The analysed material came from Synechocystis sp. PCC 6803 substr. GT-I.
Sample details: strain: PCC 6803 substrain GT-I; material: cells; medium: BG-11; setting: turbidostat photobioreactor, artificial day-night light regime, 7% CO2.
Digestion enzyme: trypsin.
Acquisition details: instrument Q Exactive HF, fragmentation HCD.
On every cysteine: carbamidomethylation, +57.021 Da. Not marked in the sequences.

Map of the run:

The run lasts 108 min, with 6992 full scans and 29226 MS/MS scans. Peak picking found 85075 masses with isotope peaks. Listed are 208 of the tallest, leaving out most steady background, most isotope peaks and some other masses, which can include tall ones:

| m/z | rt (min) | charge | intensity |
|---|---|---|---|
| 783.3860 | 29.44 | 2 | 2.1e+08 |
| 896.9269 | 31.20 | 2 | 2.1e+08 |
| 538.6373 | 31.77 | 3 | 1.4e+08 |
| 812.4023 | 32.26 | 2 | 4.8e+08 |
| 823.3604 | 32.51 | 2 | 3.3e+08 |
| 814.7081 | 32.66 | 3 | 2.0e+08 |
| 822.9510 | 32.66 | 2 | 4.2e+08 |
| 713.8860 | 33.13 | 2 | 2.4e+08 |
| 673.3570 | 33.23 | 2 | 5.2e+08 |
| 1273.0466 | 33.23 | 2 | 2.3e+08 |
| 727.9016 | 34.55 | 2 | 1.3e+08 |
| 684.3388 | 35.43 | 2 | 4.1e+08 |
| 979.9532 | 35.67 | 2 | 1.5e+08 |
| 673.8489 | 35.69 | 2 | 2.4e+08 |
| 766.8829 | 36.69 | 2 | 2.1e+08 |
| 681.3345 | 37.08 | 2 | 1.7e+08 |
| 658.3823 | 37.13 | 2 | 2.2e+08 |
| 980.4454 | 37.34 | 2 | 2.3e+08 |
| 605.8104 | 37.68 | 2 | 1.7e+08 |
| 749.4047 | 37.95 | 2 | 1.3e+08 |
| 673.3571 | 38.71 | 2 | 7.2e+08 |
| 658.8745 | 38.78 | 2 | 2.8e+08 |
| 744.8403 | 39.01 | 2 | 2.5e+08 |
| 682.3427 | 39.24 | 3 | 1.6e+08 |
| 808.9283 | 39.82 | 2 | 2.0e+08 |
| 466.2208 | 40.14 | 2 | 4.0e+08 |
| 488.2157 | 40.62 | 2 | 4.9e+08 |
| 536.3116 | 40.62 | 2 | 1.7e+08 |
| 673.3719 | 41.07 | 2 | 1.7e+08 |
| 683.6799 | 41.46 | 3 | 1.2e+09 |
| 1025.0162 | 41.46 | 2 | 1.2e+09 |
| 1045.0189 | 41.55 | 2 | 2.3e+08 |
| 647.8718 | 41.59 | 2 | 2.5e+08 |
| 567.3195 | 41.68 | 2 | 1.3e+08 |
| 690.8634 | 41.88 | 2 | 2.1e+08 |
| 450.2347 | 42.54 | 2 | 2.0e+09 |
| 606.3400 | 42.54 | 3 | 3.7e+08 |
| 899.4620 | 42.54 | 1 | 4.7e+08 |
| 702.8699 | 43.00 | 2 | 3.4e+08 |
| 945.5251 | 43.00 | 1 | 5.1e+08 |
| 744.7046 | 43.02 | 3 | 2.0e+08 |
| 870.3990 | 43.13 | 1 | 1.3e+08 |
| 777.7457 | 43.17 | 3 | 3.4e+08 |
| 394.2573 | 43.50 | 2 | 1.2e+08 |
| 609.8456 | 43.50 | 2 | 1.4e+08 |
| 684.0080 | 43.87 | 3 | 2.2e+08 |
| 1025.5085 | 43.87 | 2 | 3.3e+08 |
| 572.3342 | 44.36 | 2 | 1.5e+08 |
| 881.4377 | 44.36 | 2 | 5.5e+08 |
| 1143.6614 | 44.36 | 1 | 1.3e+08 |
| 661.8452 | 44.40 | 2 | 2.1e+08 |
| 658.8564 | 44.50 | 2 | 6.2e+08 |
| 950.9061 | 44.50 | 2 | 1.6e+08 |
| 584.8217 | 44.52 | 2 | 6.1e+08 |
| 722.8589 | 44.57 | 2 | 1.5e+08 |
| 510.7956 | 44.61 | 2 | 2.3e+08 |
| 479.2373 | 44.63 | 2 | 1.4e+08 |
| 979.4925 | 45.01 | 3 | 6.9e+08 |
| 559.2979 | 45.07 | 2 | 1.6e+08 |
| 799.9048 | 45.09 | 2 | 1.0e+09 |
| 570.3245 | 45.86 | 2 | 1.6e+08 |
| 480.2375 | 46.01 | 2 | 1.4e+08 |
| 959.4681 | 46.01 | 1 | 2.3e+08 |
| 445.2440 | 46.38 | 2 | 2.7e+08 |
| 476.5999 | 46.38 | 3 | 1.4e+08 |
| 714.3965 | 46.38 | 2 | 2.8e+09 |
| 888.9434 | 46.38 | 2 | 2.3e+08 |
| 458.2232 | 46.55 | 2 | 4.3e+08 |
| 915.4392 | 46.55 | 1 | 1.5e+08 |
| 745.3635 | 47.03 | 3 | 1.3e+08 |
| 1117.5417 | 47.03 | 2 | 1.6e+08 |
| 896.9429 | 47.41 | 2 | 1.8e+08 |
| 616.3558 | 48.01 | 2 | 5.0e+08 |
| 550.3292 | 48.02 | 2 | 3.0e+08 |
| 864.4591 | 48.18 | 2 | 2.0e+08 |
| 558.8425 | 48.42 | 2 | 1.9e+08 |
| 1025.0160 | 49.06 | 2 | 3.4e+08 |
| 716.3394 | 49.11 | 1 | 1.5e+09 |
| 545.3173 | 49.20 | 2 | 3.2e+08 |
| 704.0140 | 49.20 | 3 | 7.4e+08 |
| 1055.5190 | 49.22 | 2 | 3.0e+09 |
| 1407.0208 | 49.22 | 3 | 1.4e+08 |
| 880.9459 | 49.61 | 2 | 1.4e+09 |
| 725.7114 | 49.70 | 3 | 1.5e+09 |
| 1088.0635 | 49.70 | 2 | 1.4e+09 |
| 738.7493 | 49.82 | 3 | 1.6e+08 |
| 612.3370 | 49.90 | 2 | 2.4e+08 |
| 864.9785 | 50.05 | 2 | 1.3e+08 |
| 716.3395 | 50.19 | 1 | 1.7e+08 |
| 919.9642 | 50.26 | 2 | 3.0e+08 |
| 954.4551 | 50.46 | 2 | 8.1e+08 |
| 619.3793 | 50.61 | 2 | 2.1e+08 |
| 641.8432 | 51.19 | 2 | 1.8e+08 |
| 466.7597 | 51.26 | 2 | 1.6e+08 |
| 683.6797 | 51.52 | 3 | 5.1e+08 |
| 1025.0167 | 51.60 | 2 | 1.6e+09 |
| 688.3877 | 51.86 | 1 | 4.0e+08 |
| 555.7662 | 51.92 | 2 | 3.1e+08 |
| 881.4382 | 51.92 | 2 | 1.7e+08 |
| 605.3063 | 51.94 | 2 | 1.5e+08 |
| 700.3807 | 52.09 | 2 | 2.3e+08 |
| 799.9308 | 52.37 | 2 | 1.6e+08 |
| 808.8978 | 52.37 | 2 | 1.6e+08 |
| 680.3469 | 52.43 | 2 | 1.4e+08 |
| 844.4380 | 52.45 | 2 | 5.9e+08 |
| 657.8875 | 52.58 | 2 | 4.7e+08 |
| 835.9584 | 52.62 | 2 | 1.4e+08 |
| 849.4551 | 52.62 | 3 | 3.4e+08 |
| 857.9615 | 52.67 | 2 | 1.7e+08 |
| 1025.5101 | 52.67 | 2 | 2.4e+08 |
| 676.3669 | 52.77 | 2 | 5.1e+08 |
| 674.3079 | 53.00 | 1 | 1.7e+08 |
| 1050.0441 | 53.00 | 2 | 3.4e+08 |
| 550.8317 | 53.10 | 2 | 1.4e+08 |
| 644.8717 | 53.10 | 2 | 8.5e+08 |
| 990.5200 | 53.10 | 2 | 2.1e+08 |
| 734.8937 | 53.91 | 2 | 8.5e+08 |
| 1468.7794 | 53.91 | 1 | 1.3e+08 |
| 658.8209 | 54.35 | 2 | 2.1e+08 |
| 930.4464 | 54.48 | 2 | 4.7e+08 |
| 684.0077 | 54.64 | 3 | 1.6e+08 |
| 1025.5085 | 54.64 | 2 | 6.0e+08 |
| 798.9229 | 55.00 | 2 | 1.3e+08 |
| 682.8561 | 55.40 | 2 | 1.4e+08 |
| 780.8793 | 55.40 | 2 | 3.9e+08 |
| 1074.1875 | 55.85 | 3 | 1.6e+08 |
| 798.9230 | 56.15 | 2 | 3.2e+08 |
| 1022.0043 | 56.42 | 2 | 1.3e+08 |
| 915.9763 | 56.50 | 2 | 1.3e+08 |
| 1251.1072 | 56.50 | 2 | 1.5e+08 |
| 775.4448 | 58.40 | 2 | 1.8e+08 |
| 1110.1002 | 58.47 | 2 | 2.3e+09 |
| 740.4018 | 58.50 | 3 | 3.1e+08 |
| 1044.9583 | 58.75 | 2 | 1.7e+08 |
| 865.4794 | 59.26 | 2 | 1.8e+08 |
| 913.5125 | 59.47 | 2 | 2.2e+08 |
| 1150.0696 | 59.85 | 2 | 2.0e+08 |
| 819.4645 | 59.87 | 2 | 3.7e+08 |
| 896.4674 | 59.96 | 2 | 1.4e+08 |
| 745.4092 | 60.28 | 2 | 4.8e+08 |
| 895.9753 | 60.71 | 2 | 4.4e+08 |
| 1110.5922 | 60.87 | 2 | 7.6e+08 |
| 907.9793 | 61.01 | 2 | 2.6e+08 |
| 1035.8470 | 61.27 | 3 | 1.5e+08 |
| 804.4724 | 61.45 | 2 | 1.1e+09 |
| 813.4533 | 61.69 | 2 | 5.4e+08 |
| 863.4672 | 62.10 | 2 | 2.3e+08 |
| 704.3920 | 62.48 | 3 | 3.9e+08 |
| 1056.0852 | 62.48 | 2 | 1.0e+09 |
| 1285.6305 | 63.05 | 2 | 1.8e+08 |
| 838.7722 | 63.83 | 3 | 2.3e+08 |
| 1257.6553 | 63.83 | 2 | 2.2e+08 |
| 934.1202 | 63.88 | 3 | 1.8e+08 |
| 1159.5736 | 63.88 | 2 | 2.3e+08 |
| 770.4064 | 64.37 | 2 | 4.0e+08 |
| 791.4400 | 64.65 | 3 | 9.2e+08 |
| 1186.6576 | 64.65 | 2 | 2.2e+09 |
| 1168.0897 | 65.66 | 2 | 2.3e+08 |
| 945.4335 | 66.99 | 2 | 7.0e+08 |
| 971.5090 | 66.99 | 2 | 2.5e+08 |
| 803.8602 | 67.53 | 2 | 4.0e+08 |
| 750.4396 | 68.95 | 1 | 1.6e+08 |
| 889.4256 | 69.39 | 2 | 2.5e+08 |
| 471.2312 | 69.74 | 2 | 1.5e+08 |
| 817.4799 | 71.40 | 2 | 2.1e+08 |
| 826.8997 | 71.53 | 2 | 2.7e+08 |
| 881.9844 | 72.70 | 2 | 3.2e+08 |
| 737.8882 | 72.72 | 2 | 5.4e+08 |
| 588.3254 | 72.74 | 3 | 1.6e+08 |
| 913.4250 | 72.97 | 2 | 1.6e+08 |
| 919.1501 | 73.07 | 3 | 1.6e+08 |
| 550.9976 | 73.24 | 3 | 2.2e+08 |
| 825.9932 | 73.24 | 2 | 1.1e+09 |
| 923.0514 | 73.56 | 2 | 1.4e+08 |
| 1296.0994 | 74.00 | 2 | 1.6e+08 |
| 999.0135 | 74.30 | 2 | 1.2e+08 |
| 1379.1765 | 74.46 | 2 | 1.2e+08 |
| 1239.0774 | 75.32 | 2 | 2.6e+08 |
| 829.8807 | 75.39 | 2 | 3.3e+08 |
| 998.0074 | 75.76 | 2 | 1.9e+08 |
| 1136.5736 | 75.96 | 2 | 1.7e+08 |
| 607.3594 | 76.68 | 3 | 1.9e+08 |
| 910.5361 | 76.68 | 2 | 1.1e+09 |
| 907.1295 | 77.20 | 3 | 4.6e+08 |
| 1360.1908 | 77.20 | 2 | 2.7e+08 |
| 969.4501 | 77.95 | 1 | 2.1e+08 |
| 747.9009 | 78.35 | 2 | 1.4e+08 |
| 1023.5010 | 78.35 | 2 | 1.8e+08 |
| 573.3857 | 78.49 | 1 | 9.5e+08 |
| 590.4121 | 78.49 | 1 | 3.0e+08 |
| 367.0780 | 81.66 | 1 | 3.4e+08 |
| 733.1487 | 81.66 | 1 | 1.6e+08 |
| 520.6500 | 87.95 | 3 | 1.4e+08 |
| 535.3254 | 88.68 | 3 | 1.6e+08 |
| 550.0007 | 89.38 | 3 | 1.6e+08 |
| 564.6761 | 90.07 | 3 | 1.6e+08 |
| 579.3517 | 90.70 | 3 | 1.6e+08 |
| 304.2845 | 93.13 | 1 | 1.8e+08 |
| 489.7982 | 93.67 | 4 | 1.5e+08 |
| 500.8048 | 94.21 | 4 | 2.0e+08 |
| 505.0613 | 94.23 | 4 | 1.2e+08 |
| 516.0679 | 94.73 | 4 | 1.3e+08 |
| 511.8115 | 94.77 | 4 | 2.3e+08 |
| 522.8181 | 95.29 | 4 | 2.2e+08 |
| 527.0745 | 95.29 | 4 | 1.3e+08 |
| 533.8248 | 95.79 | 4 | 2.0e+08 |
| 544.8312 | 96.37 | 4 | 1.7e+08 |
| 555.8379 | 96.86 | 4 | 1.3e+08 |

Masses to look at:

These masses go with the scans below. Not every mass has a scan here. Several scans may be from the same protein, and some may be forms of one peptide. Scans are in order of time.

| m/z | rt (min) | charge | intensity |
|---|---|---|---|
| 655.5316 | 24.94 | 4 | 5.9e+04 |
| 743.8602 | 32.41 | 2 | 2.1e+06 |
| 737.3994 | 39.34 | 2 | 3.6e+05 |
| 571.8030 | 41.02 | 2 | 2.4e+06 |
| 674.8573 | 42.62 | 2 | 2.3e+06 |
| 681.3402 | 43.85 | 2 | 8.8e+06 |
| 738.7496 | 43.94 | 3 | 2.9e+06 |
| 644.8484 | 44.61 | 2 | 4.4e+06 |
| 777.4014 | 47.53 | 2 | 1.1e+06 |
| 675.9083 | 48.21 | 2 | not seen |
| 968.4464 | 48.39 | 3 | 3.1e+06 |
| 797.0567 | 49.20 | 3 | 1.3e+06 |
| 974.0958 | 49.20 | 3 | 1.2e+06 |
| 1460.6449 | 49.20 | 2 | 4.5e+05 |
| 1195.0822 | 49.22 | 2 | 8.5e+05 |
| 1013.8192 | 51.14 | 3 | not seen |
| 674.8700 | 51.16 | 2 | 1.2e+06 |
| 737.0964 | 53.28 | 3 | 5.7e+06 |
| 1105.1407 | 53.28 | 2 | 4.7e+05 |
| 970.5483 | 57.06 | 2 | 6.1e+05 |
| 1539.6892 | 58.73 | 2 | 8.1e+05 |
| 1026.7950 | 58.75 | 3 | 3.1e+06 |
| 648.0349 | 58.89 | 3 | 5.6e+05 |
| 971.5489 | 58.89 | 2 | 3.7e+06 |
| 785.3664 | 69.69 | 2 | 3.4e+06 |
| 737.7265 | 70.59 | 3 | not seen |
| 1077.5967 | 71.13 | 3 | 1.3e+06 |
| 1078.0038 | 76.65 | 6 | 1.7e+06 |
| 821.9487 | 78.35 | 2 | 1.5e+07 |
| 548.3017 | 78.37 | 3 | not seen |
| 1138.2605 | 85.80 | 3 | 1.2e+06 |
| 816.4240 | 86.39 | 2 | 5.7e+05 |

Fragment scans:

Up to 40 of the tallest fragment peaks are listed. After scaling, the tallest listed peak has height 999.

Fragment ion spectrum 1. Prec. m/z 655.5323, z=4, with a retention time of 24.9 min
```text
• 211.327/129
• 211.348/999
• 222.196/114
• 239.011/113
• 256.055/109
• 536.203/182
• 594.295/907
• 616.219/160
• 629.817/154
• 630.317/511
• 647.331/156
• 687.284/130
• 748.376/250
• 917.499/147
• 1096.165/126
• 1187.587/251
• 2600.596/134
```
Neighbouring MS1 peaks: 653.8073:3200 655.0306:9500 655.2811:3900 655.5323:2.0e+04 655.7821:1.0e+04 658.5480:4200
Possible peptides:
* PTVHCSNCDCQAPNDLGDRLCK via the M+2 peak: 0.60
Source protein: Sll0602 protein (sll0602, Q55726), if the peptide is right
Annotation:
b9^2+	536.203
y10^2+	594.295
b10^2+	616.219
y11^2+	629.817
y11^2+ 13C	630.317
y6	748.376
y10	1187.587

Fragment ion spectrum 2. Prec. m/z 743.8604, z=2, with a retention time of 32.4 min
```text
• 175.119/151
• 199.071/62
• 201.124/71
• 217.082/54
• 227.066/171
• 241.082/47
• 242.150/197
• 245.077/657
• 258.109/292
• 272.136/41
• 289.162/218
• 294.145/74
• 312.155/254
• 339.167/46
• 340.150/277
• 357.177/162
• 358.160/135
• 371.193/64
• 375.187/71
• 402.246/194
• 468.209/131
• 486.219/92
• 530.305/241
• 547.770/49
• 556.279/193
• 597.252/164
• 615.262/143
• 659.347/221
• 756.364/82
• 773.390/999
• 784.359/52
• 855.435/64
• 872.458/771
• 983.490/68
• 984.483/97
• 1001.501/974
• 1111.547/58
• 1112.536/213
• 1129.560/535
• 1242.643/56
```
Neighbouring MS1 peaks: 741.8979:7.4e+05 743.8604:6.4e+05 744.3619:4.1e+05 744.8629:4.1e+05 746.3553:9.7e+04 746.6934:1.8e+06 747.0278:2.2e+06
Possible peptides:
* EDIQEVNEQLNR: 0.99
Source protein: Sll0602 protein (sll0602, Q55726)
Annotation:
y1	175.119
a2	217.082
b2-H2O	227.066
internal IQ	242.150
b2	245.077
internal QE	258.109
y2-NH3	272.136
y2	289.162
b3-H2O	340.150
internal DIQ	357.177
b3	358.160
internal IQE	371.193
y3	402.246
b4-H2O	468.209
b4	486.219
y4	530.305
y9-H2O^2+	556.279
b5-H2O	597.252
b5	615.262
y5	659.347
y6-NH3	756.364
y6	773.390
y7-NH3	855.435
y7	872.458
y8-H2O	983.490
y8-NH3	984.483
y8	1001.501
y9-H2O	1111.547
y9-NH3	1112.536
y9	1129.560
y10	1242.643

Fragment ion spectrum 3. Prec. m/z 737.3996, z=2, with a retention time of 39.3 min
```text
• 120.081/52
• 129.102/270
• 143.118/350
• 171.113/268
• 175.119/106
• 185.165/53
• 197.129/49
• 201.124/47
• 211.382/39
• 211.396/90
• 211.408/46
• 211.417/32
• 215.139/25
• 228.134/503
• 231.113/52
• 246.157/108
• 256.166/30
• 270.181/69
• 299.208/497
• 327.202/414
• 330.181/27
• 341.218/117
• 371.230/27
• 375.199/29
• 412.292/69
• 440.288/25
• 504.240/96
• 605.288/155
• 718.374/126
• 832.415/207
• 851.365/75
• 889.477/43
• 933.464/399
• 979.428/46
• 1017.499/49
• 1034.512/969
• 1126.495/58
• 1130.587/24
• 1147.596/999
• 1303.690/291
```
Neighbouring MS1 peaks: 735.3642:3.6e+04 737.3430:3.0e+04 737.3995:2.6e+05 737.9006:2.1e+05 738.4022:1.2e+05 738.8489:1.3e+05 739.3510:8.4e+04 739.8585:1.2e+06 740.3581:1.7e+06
Possible peptides:
* AVGVITTNLTEEAR: 0.99
Source protein: 33 kDa chaperonin (hslO, P73910)
Annotation:
a2	143.118
b2	171.113
y1	175.119
internal IT-H2O	197.129
internal IT	215.139
b3	228.134
y2	246.157
internal VGV	256.166
a4	299.208
b4	327.202
internal GVIT	371.230
y3	375.199
a5	412.292
b5	440.288
y4	504.240
y5	605.288
y6	718.374
y7	832.415
y8	933.464
y9	1034.512
y10	1147.596
y12	1303.690
Probably mixed in: LGVALAQAESVDAAR (2+), giving b3 270.181, b4 341.218, y10 1017.499, y11 1130.587

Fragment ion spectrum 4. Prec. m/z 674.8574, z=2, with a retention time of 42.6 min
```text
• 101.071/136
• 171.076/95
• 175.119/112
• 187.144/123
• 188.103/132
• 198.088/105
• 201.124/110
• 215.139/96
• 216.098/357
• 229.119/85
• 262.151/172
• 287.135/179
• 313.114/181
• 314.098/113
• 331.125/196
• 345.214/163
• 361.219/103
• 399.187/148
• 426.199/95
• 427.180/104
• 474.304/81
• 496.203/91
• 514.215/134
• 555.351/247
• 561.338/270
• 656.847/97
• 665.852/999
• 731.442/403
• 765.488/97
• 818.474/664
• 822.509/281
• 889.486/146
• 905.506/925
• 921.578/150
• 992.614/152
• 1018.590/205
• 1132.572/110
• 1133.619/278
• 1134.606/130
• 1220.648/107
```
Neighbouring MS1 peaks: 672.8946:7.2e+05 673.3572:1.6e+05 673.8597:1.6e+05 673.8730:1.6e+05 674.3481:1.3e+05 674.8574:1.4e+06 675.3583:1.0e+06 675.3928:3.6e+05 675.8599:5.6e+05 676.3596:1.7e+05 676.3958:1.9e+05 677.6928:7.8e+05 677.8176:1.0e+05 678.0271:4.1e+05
Possible peptides:
* QSDLSSGLSLVSR: 0.99
Source protein: Beta sliding clamp (dnaN, P72856)
Annotation:
a1	101.071
y1	175.119
a2	188.103
b2-H2O	198.088
internal LS	201.124
b2	216.098
internal DL	229.119
y2	262.151
b3-H2O	313.114
b3-NH3	314.098
b3	331.125
y3	361.219
b4-H2O	426.199
b4-NH3	427.180
y4	474.304
b5-NH3	514.215
y5	561.338
p-H2O^2+	665.852
y7	731.442
y8	818.474
y9	905.506
y10	1018.590
y11	1133.619
y12	1220.648
Probably mixed in: TNAAAVGPIPLPTK (2+), giving b3 287.135, y3 345.214, y5 555.351, y7 765.488, y8 822.509, y9 921.578, y10 992.614

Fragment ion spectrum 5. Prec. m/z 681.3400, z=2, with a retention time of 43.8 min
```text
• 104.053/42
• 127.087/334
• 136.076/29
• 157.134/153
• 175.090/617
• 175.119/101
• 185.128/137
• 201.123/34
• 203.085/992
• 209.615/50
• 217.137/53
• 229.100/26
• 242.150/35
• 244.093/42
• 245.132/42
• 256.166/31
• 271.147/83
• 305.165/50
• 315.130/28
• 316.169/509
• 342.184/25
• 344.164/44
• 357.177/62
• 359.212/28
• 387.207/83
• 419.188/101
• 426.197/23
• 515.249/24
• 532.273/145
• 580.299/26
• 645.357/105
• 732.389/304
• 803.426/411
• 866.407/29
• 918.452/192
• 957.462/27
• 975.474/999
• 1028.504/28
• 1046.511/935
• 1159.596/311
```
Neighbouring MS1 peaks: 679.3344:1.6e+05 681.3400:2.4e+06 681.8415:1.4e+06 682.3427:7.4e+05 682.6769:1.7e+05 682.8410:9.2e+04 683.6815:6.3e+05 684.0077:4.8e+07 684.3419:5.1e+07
Possible peptides:
* AMIDPSTADITAR: 0.90
Source protein: Squalene-hopene-cyclase (shc, P73914)
Annotation:
imm(M)	104.053
a2	175.090
y1	175.119
b2	203.085
internal MI-CO	217.137
internal MI	245.132
b3	316.169
internal PSTA	357.177
y10-NH3^2+	515.249
y11^2+	580.299
y10-H2O	1028.504
y10	1046.511
y11	1159.596

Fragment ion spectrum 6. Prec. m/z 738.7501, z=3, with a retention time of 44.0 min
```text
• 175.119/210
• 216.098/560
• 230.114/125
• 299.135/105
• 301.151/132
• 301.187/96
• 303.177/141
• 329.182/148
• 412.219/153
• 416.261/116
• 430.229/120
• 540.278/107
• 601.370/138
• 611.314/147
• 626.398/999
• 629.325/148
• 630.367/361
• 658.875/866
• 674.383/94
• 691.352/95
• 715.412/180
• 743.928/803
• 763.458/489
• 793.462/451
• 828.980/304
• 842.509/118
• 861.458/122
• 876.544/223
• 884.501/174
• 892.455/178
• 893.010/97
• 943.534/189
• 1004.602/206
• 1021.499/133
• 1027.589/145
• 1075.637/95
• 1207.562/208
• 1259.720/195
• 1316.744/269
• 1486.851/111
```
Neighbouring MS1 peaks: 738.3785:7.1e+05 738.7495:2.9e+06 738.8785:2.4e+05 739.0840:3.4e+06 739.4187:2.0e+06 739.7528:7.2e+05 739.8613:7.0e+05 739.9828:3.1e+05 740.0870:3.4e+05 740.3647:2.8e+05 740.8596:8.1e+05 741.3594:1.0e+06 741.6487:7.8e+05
Possible peptides:
* SGALTQAVGLGPSAQLHPIIQR: 0.99
Source protein: Sll0602 protein (sll0602, Q55726)
Annotation:
y1	175.119
b3	216.098
internal TQ	230.114
internal TQA	301.151
a4	301.187
y2	303.177
b4	329.182
b5-H2O	412.219
y3	416.261
b5	430.229
b6-H2O	540.278
b7-H2O	611.314
y5	626.398
b7	629.325
y11^2+	630.367
y12^2+	658.875
y13^2+	715.412
y14^2+	743.928
y6	763.458
y15^2+	793.462
y16^2+	828.980
y7	876.544
y17-NH3^2+	884.501
y17^2+	893.010
y18^2+	943.534
y8	1004.602
y9	1075.637
y11	1259.720
y12	1316.744
y14	1486.851

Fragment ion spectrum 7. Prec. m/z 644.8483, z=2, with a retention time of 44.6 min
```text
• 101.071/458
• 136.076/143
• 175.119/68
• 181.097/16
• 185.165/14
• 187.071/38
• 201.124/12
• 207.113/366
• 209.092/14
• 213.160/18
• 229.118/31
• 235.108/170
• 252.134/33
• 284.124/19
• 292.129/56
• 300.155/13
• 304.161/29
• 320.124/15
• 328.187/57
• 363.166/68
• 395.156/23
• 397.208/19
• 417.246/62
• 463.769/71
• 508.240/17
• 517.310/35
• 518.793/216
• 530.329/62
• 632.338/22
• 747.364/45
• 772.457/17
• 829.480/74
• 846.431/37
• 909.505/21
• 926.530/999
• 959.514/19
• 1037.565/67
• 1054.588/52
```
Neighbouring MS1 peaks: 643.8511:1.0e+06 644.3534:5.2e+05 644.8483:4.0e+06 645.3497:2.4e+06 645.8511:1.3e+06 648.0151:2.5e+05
Possible peptides:
* AYQPGELLLER: 0.99
Source protein: Sll0602 protein (sll0602, Q55726)
Annotation:
imm(Q)	101.071
imm(Y)	136.076
y1	175.119
internal GE	187.071
a2	207.113
b2	235.108
internal PGE	284.124
internal YQ	292.129
internal GEL	300.155
y2	304.161
b3	363.166
internal PGEL	397.208
y3	417.246
y8^2+	463.769
y9-H2O^2+	518.793
y4	530.329
y6	772.457
y7	829.480
y8-NH3	909.505
y8	926.530
y9-NH3	1037.565
y9	1054.588

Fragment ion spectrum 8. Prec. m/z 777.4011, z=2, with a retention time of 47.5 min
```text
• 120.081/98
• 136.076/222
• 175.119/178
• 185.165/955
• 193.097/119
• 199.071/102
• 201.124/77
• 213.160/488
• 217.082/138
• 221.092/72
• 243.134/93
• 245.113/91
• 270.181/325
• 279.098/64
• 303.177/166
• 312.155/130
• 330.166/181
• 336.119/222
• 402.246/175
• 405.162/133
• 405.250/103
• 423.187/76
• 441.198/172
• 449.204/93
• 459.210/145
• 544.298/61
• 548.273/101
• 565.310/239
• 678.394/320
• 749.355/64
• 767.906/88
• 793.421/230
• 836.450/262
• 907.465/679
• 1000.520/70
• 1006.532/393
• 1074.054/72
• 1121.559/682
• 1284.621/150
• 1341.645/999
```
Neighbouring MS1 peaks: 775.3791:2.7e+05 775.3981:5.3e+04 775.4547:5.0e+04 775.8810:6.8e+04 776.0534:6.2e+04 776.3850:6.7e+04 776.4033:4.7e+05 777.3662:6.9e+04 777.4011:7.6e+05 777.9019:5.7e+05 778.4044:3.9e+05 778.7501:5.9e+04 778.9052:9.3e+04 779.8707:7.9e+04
Possible peptides:
* VLGYDVNDLYVQR: 0.99
Source protein: Squalene-hopene-cyclase (shc, P73914)
Annotation:
imm(Y)	136.076
y1	175.119
a2	185.165
internal GY-CO	193.097
b2	213.160
internal GY	221.092
b3	270.181
internal YD	279.098
y2	303.177
internal GYD	336.119
y3	402.246
internal LGYD	449.204
b5	548.273
y4	565.310
y5	678.394
y6	793.421
y7	907.465
y8	1006.532
y9	1121.559
y10	1284.621
y11	1341.645

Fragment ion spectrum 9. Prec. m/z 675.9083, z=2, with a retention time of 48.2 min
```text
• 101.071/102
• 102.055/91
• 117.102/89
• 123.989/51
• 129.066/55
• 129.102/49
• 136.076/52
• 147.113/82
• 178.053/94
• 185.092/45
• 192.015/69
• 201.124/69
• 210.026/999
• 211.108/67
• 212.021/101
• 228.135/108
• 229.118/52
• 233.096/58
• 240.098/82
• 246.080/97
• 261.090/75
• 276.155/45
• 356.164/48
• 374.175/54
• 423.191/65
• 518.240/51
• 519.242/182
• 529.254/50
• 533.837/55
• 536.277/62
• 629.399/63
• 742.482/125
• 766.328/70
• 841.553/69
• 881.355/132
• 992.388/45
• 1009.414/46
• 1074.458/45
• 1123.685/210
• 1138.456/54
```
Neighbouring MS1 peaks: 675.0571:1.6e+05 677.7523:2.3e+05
Possible peptides:
* VQGPQVLLQQLK: 0.99
Source protein: Sll0602 protein (sll0602, Q55726)
Annotation:
imm(Q)	101.071
y1-H2O	129.102
y1	147.113
b2-NH3	211.108
b2	228.135
y9^2+	533.837
y5	629.399
y6	742.482
y7	841.553
y10	1123.685

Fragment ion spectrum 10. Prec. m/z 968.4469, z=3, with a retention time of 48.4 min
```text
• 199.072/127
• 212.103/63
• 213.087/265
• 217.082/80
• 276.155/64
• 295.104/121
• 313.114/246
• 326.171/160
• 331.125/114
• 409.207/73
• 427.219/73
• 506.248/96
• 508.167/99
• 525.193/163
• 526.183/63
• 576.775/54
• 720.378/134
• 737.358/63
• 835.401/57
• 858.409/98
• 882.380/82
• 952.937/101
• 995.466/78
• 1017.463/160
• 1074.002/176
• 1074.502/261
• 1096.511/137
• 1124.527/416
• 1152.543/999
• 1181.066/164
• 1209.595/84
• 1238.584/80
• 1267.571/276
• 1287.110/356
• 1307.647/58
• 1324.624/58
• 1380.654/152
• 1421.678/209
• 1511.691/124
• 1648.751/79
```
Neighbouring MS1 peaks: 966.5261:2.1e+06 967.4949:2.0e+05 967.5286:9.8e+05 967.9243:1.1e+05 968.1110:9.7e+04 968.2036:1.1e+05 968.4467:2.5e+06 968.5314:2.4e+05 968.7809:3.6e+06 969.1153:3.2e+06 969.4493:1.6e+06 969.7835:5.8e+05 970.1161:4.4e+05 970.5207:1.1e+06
Possible peptides:
* ESNPDLTIEANAHMIDPGYDTLTEEK: 0.99
Source protein: Isocitrate dehydrogenase [NADP] (icd, P80046)
Annotation:
b2-H2O	199.072
internal NP	212.103
internal PD	213.087
b2	217.082
y2	276.155
b3-H2O	313.114
internal PDL	326.171
b3	331.125
internal PDLT	427.219
y4	506.248
b5-H2O	525.193
b5-NH3	526.183
y10^2+	576.775
y6	720.378
y7	835.401
y23^3+	858.409
y17^2+	952.937
y18^2+	1017.463
y19^2+	1074.002
y19^2+ 13C	1074.502
y20^2+	1124.527
y10	1152.543
y21^2+	1181.066
y22^2+	1238.584
y11	1267.571
y23^2+	1287.110
y12	1380.654
y13	1511.691
y14	1648.751

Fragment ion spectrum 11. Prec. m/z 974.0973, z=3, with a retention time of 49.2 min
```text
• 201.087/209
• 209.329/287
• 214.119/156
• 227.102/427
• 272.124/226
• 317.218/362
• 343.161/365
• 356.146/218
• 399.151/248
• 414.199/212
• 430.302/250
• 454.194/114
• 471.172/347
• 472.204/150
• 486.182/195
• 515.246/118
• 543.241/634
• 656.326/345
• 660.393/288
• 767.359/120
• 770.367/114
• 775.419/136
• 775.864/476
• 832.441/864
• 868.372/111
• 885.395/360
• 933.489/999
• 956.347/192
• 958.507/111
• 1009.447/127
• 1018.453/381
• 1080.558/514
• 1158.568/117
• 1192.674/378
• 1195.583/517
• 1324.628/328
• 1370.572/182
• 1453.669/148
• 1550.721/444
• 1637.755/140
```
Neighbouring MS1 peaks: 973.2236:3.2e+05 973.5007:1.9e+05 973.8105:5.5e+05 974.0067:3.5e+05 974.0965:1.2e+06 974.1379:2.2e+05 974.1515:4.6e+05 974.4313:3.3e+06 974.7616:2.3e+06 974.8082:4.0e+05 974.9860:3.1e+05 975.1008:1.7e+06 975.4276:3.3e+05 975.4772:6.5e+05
Possible peptides:
* AAAEAEINDPEGDSPEEDFTGDTELGLK: 0.99
Source protein: Sll0602 protein (sll0602, Q55726)
Annotation:
internal AE	201.087
b3	214.119
internal PE	227.102
internal AAE	272.124
y3	317.218
b4	343.161
internal PEE	356.146
internal DPEG	399.151
b5	414.199
y4	430.302
internal PEED	471.172
internal EIND	472.204
internal PEGDS	486.182
a6	515.246
b6	543.241
b7	656.326
y6	660.393
y14-NH3^2+	767.359
b8	770.367
y7	775.419
y14^2+	775.864
y8	832.441
b9-NH3	868.372
b9	885.395
y9	933.489
y19-H2O^2+	1009.447
y19^2+	1018.453
y10	1080.558
y11	1195.583
y12	1324.628
b14	1370.572
y13	1453.669
y14	1550.721
y15	1637.755

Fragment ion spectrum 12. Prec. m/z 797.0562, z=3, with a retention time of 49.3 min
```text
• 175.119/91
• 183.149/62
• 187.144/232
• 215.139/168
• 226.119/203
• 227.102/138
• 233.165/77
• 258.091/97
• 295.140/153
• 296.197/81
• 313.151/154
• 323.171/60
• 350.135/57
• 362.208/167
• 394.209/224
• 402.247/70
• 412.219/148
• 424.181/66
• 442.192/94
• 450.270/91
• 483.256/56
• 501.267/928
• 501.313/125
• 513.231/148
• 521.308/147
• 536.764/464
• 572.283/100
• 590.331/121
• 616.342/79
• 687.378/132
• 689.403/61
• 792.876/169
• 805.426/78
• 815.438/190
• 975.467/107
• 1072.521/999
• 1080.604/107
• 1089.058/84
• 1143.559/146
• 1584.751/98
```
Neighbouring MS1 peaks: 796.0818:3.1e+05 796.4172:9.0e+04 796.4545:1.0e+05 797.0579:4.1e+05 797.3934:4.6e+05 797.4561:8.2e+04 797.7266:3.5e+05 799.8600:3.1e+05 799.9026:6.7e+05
Possible peptides:
* TIFIACVPESQAPCQADVNIR: 0.99
Source protein: N-acetylmuramic acid 6-phosphate etherase (murQ, P73585)
Annotation:
y1	175.119
a2	187.144
b2	215.139
internal PE	227.102
internal PC	258.091
b3	362.208
y3	402.247
internal PESQ	442.192
y4	501.313
internal PESQA	513.231
y9^2+	536.764
y10^2+	572.283
y5	616.342
y6	687.378
y14^2+	792.876
b7	805.426
y7	815.438
y8	975.467
y9	1072.521
y10	1143.559
y14	1584.751

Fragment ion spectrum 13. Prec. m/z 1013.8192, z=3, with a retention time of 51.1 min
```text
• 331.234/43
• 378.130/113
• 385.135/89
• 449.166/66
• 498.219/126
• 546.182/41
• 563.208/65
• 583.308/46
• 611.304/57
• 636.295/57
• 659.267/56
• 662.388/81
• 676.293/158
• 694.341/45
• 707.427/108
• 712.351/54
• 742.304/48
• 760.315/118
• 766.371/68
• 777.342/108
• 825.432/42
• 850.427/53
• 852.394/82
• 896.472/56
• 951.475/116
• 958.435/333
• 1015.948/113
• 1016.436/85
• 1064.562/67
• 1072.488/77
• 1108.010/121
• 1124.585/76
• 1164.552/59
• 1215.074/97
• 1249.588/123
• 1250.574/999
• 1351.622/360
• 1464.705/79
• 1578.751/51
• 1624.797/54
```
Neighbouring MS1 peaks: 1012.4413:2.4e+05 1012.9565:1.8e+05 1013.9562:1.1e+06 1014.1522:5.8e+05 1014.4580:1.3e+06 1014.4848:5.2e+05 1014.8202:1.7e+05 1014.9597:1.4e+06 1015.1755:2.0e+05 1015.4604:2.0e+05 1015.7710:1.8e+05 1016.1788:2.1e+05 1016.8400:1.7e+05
Possible peptides:
* LPDGDITLAIDPDGDAGDSHLTTITSESGR: 0.90
Source protein: Beta sliding clamp (dnaN, P72856)
Annotation:
internal PDGD	385.135
b5	498.219
a6	583.308
b6	611.304
y6	636.295
b7-H2O	694.341
b7	712.351
y15^2+	766.371
b8	825.432
y8	850.427
y17^2+	852.394
b9	896.472
y9	951.475
y19^2+	958.435
y20^2+	1015.948
y10	1064.562
y21^2+	1072.488
y22^2+	1108.010
b11	1124.585
y23^2+	1164.552
y24^2+	1215.074

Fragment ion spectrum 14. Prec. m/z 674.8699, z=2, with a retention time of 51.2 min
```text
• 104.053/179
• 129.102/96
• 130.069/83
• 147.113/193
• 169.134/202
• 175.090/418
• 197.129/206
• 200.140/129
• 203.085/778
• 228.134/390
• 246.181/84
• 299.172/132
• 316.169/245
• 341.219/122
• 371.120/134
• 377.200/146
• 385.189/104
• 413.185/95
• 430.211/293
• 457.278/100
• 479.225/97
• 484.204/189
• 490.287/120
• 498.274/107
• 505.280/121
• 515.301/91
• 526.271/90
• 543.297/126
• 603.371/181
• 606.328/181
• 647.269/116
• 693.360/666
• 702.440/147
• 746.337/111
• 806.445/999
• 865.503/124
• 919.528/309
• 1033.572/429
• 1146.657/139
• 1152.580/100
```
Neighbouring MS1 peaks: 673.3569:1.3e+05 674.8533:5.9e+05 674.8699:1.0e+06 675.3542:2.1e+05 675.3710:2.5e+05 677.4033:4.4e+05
Possible peptides:
* MALNILSTGAMVK: 0.99
Source protein: N-acetylmuramic acid 6-phosphate etherase (murQ, P73585)
Annotation:
imm(M)	104.053
y1-H2O	129.102
y1	147.113
a2	175.090
internal LN-CO	200.140
b2	203.085
internal LN	228.134
y2	246.181
internal ALN	299.172
b3	316.169
internal LNI	341.219
b4-NH3	413.185
b4	430.211
y5	505.280
a5	515.301
b5-NH3	526.271
b5	543.297
y6	606.328
y7	693.360
y8	806.445
y9	919.528
y10	1033.572
y11	1146.657

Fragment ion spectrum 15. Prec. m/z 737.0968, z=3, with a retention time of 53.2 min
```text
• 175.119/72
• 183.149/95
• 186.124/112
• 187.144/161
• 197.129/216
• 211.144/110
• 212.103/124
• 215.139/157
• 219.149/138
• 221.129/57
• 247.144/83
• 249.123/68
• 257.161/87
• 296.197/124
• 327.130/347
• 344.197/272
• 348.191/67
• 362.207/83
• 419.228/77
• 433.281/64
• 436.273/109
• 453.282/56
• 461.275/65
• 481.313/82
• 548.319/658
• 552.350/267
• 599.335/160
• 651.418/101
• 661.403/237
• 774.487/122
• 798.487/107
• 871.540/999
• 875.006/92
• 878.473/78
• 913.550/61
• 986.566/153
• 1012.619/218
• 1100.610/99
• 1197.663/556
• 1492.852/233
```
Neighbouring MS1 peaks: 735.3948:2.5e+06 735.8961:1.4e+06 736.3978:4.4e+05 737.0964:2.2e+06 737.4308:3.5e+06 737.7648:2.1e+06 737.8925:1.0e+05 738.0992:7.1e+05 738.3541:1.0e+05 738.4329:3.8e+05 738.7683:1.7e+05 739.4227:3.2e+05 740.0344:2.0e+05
Possible peptides:
* ITFVAGKPVVPNDPIIPYIR: 0.99
Source protein: Isocitrate dehydrogenase [NADP] (icd, P80046)
Annotation:
y1	175.119
internal PI-CO	183.149
internal GK	186.124
a2	187.144
b2-H2O	197.129
internal PI	211.144
internal PN	212.103
b2	215.139
internal FV-CO	219.149
internal TF-CO	221.129
internal FV	247.144
internal TF	249.123
internal AGK	257.161
internal PVV	296.197
internal PND	327.130
b3-H2O	344.197
internal TFV	348.191
b3	362.207
internal TFVA	419.228
a4	433.281
y7^2+	436.273
b4	461.275
y4	548.319
y10^2+	599.335
y5	661.403
y6	774.487
y7	871.540
y16^2+	875.006
b9	913.550
y8	986.566
b10	1012.619
y9	1100.610
y10	1197.663
y13	1492.852

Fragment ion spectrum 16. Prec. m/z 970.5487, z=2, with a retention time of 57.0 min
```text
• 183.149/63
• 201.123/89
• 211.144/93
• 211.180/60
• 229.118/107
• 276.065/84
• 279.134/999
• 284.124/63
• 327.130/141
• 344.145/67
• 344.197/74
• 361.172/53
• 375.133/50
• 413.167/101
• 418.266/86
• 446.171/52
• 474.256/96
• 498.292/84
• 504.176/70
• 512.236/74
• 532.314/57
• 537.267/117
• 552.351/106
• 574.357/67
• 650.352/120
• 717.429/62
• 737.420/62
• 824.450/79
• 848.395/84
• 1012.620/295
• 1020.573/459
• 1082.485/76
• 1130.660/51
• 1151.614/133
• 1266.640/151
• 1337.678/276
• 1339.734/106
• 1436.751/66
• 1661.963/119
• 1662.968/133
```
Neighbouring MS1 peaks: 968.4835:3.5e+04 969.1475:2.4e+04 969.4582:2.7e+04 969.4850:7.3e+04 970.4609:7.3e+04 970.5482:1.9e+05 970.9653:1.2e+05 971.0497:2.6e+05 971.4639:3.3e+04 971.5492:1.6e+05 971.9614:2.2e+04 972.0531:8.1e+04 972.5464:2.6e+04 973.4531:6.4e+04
Possible peptides:
* ITFVAGKPVVPNDPIIPY: 0.60
Source protein: Isocitrate dehydrogenase [NADP] (icd, P80046), if the peptide is right
Annotation:
y2	279.134
internal PND	327.130
b3-H2O	344.197
b5	532.314
internal PNDPI	537.267
internal PNDPII	650.352
b7	717.429
b10	1012.620
b16	1661.963
b16 13C	1662.968

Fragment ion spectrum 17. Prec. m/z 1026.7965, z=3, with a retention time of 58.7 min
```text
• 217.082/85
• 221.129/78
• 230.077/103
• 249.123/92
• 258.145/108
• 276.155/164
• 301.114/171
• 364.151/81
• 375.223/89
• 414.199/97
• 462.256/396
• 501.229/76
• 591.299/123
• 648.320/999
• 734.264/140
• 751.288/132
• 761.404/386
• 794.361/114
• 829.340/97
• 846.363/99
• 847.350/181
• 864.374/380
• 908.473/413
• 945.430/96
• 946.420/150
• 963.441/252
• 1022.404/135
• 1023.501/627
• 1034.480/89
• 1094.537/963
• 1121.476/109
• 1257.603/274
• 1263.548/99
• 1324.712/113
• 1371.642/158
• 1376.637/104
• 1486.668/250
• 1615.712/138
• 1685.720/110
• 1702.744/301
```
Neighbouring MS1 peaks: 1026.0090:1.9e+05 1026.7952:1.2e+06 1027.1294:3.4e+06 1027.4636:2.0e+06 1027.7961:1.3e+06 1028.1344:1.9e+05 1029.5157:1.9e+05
Possible peptides:
* FTDSEGNIVADNLSEDNYADFIGESVEK: 0.99
Source protein: Hydrogenase large subunit (hoxH, P74018)
Annotation:
internal TD	217.082
a2	221.129
internal DN	230.077
b2	249.123
y2-H2O	258.145
y2	276.155
internal EGN	301.114
b3	364.151
y3	375.223
internal EGNI	414.199
y4	462.256
y5	591.299
y6	648.320
b7-NH3	734.264
b7	751.288
y7	761.404
b8-H2O	846.363
b8-NH3	847.350
b8	864.374
y8	908.473
b9-H2O	945.430
b9-NH3	946.420
b9	963.441
y9	1023.501
b10	1034.480
y10	1094.537
y11	1257.603
b12	1263.548
y12	1371.642
b13	1376.637
y13	1486.668
y14	1615.712
y15-NH3	1685.720
y15	1702.744

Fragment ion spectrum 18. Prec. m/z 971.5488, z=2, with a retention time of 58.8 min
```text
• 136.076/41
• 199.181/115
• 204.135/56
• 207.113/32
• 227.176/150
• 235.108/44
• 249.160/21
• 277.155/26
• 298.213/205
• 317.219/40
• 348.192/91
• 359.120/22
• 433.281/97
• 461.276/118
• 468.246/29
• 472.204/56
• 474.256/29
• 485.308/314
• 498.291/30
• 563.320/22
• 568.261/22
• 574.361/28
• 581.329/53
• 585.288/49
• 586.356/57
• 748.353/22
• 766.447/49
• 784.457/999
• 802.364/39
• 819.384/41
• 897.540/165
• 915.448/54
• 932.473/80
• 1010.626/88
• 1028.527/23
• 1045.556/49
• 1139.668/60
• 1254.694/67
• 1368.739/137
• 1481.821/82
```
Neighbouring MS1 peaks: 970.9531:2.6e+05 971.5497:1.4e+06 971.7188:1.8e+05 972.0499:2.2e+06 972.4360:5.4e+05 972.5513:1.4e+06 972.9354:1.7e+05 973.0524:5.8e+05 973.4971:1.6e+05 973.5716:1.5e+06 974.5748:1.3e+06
Possible peptides:
* LIAYLNDELIPTTPALGK: 0.99
Source protein: Isocitrate dehydrogenase [NADP] (icd, P80046)
Annotation:
imm(Y)	136.076
a2	199.181
y2	204.135
internal AY-CO	207.113
b2	227.176
internal AY	235.108
internal YL-CO	249.160
internal YL	277.155
b3	298.213
y3	317.219
internal IAY	348.192
internal NDE	359.120
a4	433.281
b4	461.276
internal PTTPA	468.246
internal LNDE	472.204
y5	485.308
b5	574.361
internal PTTPAL	581.329
y6	586.356
y8-H2O	766.447
y8	784.457
y9	897.540
b8-NH3	915.448
b8	932.473
y10	1010.626
b9-NH3	1028.527
b9	1045.556
y11	1139.668
y12	1254.694
y13	1368.739
y14	1481.821

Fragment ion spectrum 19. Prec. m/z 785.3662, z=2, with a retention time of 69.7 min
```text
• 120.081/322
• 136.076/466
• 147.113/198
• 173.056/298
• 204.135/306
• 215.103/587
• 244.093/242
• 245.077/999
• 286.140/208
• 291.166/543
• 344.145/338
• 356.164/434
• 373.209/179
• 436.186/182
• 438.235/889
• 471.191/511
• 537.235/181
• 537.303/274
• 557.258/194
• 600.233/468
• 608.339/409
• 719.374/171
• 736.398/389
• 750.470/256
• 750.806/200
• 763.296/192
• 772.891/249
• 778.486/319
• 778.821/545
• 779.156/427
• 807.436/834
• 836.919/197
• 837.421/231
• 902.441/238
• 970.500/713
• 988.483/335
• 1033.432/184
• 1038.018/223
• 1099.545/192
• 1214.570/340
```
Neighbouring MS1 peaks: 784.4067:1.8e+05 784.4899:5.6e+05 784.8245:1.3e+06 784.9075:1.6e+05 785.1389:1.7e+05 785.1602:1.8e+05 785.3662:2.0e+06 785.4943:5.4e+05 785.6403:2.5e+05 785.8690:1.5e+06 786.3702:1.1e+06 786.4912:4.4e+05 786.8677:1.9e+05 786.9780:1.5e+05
Possible peptides: unidentified

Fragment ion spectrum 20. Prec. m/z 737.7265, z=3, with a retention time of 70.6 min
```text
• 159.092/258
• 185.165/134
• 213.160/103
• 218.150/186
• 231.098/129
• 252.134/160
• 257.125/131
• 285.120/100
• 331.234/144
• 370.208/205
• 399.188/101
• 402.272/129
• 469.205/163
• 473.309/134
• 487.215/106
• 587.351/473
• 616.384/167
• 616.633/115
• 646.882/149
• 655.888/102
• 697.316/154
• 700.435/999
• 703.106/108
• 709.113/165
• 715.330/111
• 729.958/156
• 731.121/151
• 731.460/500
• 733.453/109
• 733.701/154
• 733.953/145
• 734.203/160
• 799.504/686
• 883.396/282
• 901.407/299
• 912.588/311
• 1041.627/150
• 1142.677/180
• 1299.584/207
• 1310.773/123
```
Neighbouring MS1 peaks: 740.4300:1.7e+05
Possible peptides:
* GDGTGVDIWPATELVINAAIAK: 0.99
Source protein: Isocitrate dehydrogenase [NADP] (icd, P80046)
Annotation:
imm(W)	159.092
internal LV-CO	185.165
internal LV	213.160
y2	218.150
internal TE	231.098
internal NAA	257.125
y3	331.234
internal INAA	370.208
internal PATE	399.188
y4	402.272
b6-H2O	469.205
y5	473.309
b6	487.215
y6	587.351
y13-H2O^2+	646.882
y13^2+	655.888
b8-H2O	697.316
y7	700.435
b8	715.330
y8	799.504
b9-H2O	883.396
b9	901.407
y9	912.588
y10	1041.627
y11	1142.677
b13	1299.584
y13	1310.773

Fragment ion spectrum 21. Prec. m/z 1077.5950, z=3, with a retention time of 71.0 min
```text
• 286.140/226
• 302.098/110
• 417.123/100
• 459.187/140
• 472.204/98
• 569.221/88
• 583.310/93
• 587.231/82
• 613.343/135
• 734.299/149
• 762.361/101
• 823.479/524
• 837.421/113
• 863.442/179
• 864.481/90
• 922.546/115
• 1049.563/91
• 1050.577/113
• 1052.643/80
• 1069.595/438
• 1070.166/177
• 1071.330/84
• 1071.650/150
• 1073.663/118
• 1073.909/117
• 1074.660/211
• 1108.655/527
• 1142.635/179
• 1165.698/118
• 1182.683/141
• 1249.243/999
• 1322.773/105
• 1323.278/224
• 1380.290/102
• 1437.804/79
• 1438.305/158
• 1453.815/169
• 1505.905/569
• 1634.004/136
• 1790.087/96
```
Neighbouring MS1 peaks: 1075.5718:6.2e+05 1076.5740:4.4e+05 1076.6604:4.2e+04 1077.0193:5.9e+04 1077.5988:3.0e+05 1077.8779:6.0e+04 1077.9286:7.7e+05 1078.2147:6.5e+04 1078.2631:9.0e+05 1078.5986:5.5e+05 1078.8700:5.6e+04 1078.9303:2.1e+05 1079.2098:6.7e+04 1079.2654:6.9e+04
Possible peptides:
* GLDADDFPALPTVEGVKPLLLPVATLNEGLR: 0.90
Source protein: Beta sliding clamp (dnaN, P72856)
Annotation:
b3	286.140
internal DAD	302.098
internal DADD	417.123
b5	472.204
b6-H2O	569.221
internal PTVEGV	583.310
b6	587.231
b7	734.299
b17^2+	863.442
y10	1069.595
y21^2+	1108.655
y11	1182.683
y24^2+	1249.243
y25^2+	1322.773
y25^2+ 13C	1323.278
y26^2+	1380.290
y27^2+	1437.804
y27^2+ 13C	1438.305
y14	1505.905
y15	1634.004
y17	1790.087

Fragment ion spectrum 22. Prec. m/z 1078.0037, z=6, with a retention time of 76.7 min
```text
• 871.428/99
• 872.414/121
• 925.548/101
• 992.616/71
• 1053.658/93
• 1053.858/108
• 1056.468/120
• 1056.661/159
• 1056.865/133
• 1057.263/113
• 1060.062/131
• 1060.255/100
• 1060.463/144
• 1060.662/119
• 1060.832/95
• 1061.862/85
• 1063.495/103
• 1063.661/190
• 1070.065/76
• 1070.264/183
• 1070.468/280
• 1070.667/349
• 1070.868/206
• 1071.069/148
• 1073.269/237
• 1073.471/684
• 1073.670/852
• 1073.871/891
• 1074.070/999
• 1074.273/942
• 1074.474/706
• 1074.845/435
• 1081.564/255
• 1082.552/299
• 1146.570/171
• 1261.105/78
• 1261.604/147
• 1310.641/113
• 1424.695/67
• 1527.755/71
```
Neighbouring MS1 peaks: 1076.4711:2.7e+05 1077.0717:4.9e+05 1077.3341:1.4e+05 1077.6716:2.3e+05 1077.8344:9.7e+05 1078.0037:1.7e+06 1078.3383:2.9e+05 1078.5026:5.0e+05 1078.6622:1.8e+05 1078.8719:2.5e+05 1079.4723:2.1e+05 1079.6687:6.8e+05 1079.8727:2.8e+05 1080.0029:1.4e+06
Possible peptides: none found

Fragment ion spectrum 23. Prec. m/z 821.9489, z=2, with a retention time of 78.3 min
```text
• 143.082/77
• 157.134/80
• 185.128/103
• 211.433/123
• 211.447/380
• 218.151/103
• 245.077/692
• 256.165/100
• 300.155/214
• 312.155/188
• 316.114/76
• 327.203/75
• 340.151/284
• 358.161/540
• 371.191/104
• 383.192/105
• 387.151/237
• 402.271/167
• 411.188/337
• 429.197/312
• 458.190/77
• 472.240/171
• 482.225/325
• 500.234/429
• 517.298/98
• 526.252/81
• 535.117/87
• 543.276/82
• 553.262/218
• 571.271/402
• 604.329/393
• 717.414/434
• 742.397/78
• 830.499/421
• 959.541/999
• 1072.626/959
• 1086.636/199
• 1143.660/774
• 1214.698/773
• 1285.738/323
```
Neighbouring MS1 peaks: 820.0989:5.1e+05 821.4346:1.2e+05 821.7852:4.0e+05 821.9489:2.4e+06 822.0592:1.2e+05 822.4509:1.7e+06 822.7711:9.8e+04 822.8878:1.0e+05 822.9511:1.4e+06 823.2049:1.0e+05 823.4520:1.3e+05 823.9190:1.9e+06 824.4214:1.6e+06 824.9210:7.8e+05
Possible peptides:
* EDLAAAIEIISDALAK: 0.99
Source protein: N-acetylmuramic acid 6-phosphate etherase (murQ, P73585)
Annotation:
internal AA	143.082
internal LA-CO	157.134
internal LA	185.128
y2	218.151
b2	245.077
internal LAA	256.165
internal DLA	300.155
internal LAAA	327.203
b3-H2O	340.151
b3	358.161
internal DLAA	371.191
y4	402.271
b4-H2O	411.188
b4	429.197
a5	472.240
b5-H2O	482.225
b5	500.234
y5	517.298
a6	543.276
b6-H2O	553.262
b6	571.271
y6	604.329
y7	717.414
y8	830.499
y9	959.541
y10	1072.626
y11	1143.660
y12	1214.698
y13	1285.738

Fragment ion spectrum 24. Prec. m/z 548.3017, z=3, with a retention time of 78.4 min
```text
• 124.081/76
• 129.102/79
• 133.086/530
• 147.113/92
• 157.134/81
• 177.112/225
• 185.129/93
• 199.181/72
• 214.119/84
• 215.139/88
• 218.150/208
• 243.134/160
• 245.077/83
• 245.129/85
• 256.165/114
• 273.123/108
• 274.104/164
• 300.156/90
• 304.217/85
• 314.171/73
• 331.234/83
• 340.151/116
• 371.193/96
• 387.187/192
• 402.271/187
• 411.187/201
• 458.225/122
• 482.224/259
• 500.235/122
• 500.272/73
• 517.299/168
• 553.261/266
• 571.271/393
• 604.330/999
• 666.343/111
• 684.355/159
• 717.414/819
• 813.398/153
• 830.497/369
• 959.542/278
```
Same neutral mass as scan 23, at another charge and at about the same time. Recurring here: that scan's b6, y2, y4, y5, y6, y7, y8 and y9.
Possible peptides:
* EDLAAAIEIISDALAK: 0.99
Source protein: N-acetylmuramic acid 6-phosphate etherase (murQ, P73585)
Annotation:
y1-H2O	129.102
y1	147.113
internal LA-CO	157.134
internal LA	185.129
internal AAA	214.119
internal IE-CO	215.139
y2	218.150
internal IE	243.134
b2	245.077
internal LAA	256.165
internal SDA	274.104
internal DLA	300.156
internal AIE	314.171
y3	331.234
b3-H2O	340.151
internal DLAA	371.193
internal ISDA	387.187
y4	402.271
b4-H2O	411.187
b5-H2O	482.224
b5	500.235
y5-NH3	500.272
y5	517.299
b6-H2O	553.261
b6	571.271
y6	604.330
b7-H2O	666.343
b7	684.355
y7	717.414
b8	813.398
y8	830.497
y9	959.542

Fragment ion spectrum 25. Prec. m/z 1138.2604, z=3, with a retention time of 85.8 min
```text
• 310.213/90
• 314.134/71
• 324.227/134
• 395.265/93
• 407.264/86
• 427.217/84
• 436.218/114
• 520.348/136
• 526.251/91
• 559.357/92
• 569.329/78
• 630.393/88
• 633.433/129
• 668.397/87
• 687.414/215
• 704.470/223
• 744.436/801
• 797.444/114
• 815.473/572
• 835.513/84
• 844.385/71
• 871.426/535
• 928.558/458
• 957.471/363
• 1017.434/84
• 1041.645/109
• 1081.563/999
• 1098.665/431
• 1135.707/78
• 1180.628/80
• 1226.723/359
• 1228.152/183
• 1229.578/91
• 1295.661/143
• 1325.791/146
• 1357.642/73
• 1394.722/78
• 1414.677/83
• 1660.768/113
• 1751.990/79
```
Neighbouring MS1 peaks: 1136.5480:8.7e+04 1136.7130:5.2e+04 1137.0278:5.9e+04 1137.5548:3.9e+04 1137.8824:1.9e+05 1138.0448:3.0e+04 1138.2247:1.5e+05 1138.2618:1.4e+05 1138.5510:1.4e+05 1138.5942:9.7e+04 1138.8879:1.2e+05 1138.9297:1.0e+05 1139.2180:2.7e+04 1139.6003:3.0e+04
Possible peptides:
* LGVLDAVECPPTFCTPSELVQGILAGGASALLR via the M+1 peak: 0.90
Source protein: N-acetylmuramic acid 6-phosphate etherase (murQ, P73585)
Annotation:
internal PSE	314.134
internal PSEL	427.217
y5	559.357
b6	569.329
y6	630.393
b7	668.397
y7	687.414
y8	744.436
b8	797.444
y9	815.473
y10	928.558
b9	957.471
y11	1041.645
y12	1098.665
y13	1226.723
y24^2+	1228.152
y14	1325.791
b15	1660.768
y18	1751.990

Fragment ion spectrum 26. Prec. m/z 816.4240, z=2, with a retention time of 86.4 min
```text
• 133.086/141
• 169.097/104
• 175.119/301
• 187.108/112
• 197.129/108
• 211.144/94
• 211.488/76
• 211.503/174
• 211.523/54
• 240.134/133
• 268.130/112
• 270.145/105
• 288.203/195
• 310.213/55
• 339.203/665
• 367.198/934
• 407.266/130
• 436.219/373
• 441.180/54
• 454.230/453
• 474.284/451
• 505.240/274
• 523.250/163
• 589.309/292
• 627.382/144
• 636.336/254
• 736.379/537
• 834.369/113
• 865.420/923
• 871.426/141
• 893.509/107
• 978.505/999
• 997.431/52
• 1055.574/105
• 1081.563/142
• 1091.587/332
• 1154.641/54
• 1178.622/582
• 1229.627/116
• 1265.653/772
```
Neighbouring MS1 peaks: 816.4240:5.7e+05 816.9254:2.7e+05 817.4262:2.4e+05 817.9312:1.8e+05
Possible peptides:
* (-17.03)-QGVVSSLLEFDWLR: 0.99
Source protein: Sll0602 protein (sll0602, Q55726)
Annotation:
internal VS-H2O	169.097
y1	175.119
internal VS	187.108
a3	240.134
b3	268.130
y2	288.203
a4	339.203
b4	367.198
b5-H2O	436.219
b5	454.230
y3	474.284
b6-H2O	523.250
y4	589.309
b7-H2O	636.336
y5	736.379
y6	865.420
y7	978.505
y8	1091.587
y9	1178.622
y10	1265.653

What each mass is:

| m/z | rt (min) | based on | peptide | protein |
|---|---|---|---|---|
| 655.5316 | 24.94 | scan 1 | PTVHCSNCDCQAPNDLGDRLCK via the M+2 peak (uncertain) | Sll0602 protein (Q55726), if the peptide is right |
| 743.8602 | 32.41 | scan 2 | EDIQEVNEQLNR | Sll0602 protein (Q55726) |
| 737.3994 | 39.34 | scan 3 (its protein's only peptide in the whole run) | AVGVITTNLTEEAR | hslO (rests on one peptide) |
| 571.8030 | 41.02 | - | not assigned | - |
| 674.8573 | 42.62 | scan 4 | QSDLSSGLSLVSR | dnaN |
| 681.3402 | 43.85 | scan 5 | AMIDPSTADITAR | shc |
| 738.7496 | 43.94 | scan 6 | SGALTQAVGLGPSAQLHPIIQR | Sll0602 protein (Q55726) |
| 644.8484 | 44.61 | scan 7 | AYQPGELLLER | Sll0602 protein (Q55726) |
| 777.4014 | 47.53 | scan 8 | VLGYDVNDLYVQR | shc |
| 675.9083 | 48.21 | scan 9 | VQGPQVLLQQLK | Sll0602 protein (Q55726) |
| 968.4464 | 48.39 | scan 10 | ESNPDLTIEANAHMIDPGYDTLTEEK | icd |
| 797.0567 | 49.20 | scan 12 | TIFIACVPESQAPCQADVNIR | murQ |
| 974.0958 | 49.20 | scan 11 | AAAEAEINDPEGDSPEEDFTGDTELGLK | Sll0602 protein (Q55726) |
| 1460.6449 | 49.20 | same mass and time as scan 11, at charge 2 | AAAEAEINDPEGDSPEEDFTGDTELGLK | Sll0602 protein (Q55726) |
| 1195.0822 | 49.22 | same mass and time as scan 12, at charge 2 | TIFIACVPESQAPCQADVNIR | murQ |
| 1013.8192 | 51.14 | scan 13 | LPDGDITLAIDPDGDAGDSHLTTITSESGR | dnaN |
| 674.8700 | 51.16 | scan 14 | MALNILSTGAMVK | murQ |
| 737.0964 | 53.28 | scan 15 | ITFVAGKPVVPNDPIIPYIR | icd |
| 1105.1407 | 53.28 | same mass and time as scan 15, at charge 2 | ITFVAGKPVVPNDPIIPYIR | icd |
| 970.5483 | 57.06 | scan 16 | ITFVAGKPVVPNDPIIPY (uncertain) | icd, if the peptide is right |
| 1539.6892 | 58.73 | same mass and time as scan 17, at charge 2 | FTDSEGNIVADNLSEDNYADFIGESVEK | hoxH |
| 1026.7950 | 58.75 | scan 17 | FTDSEGNIVADNLSEDNYADFIGESVEK | hoxH |
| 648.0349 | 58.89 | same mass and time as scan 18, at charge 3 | LIAYLNDELIPTTPALGK | icd |
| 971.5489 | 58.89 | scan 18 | LIAYLNDELIPTTPALGK | icd |
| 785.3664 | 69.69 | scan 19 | not assigned | - |
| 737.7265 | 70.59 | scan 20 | GDGTGVDIWPATELVINAAIAK | icd |
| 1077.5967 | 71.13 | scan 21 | GLDADDFPALPTVEGVKPLLLPVATLNEGLR | dnaN |
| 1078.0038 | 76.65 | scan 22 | not assigned | - |
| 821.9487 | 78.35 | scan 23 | EDLAAAIEIISDALAK | murQ |
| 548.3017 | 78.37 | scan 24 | EDLAAAIEIISDALAK | murQ |
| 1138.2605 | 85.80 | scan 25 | LGVLDAVECPPTFCTPSELVQGILAGGASALLR via the M+1 peak | murQ |
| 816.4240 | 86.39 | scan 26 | (-17.03)-QGVVSSLLEFDWLR | Sll0602 protein (Q55726) |

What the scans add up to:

- Scans 2, 6, 7, 9, 11 and 26: 6 peptides of Sll0602 protein (sll0602, Q55726). These scans cover residues 43-53, 166-191, 346-357, 432-453 and 535-562 of its 691 residues. Scan 1 may belong here too.
- Scans 4, 13 and 21: 3 peptides of Beta sliding clamp (dnaN, P72856). These scans cover residues 7-19, 83-112 and 117-147 of its 391 residues.
- Scans 5 and 8: 2 peptides of Squalene-hopene-cyclase (shc, P73914). These scans cover residues 282-294 and 447-459 of its 647 residues.
- Scans 10, 15, 18 and 20: 4 peptides of Isocitrate dehydrogenase [NADP] (icd, P80046). These scans cover residues 14-55, 175-192 and 277-302 of its 475 residues. Scan 16 may belong here too.
- Scans 12, 14, 23, 24 and 25: 4 peptides of N-acetylmuramic acid 6-phosphate etherase (murQ, P73585). These scans cover residues 52-67, 82-114, 167-187 and 209-221 of its 305 residues.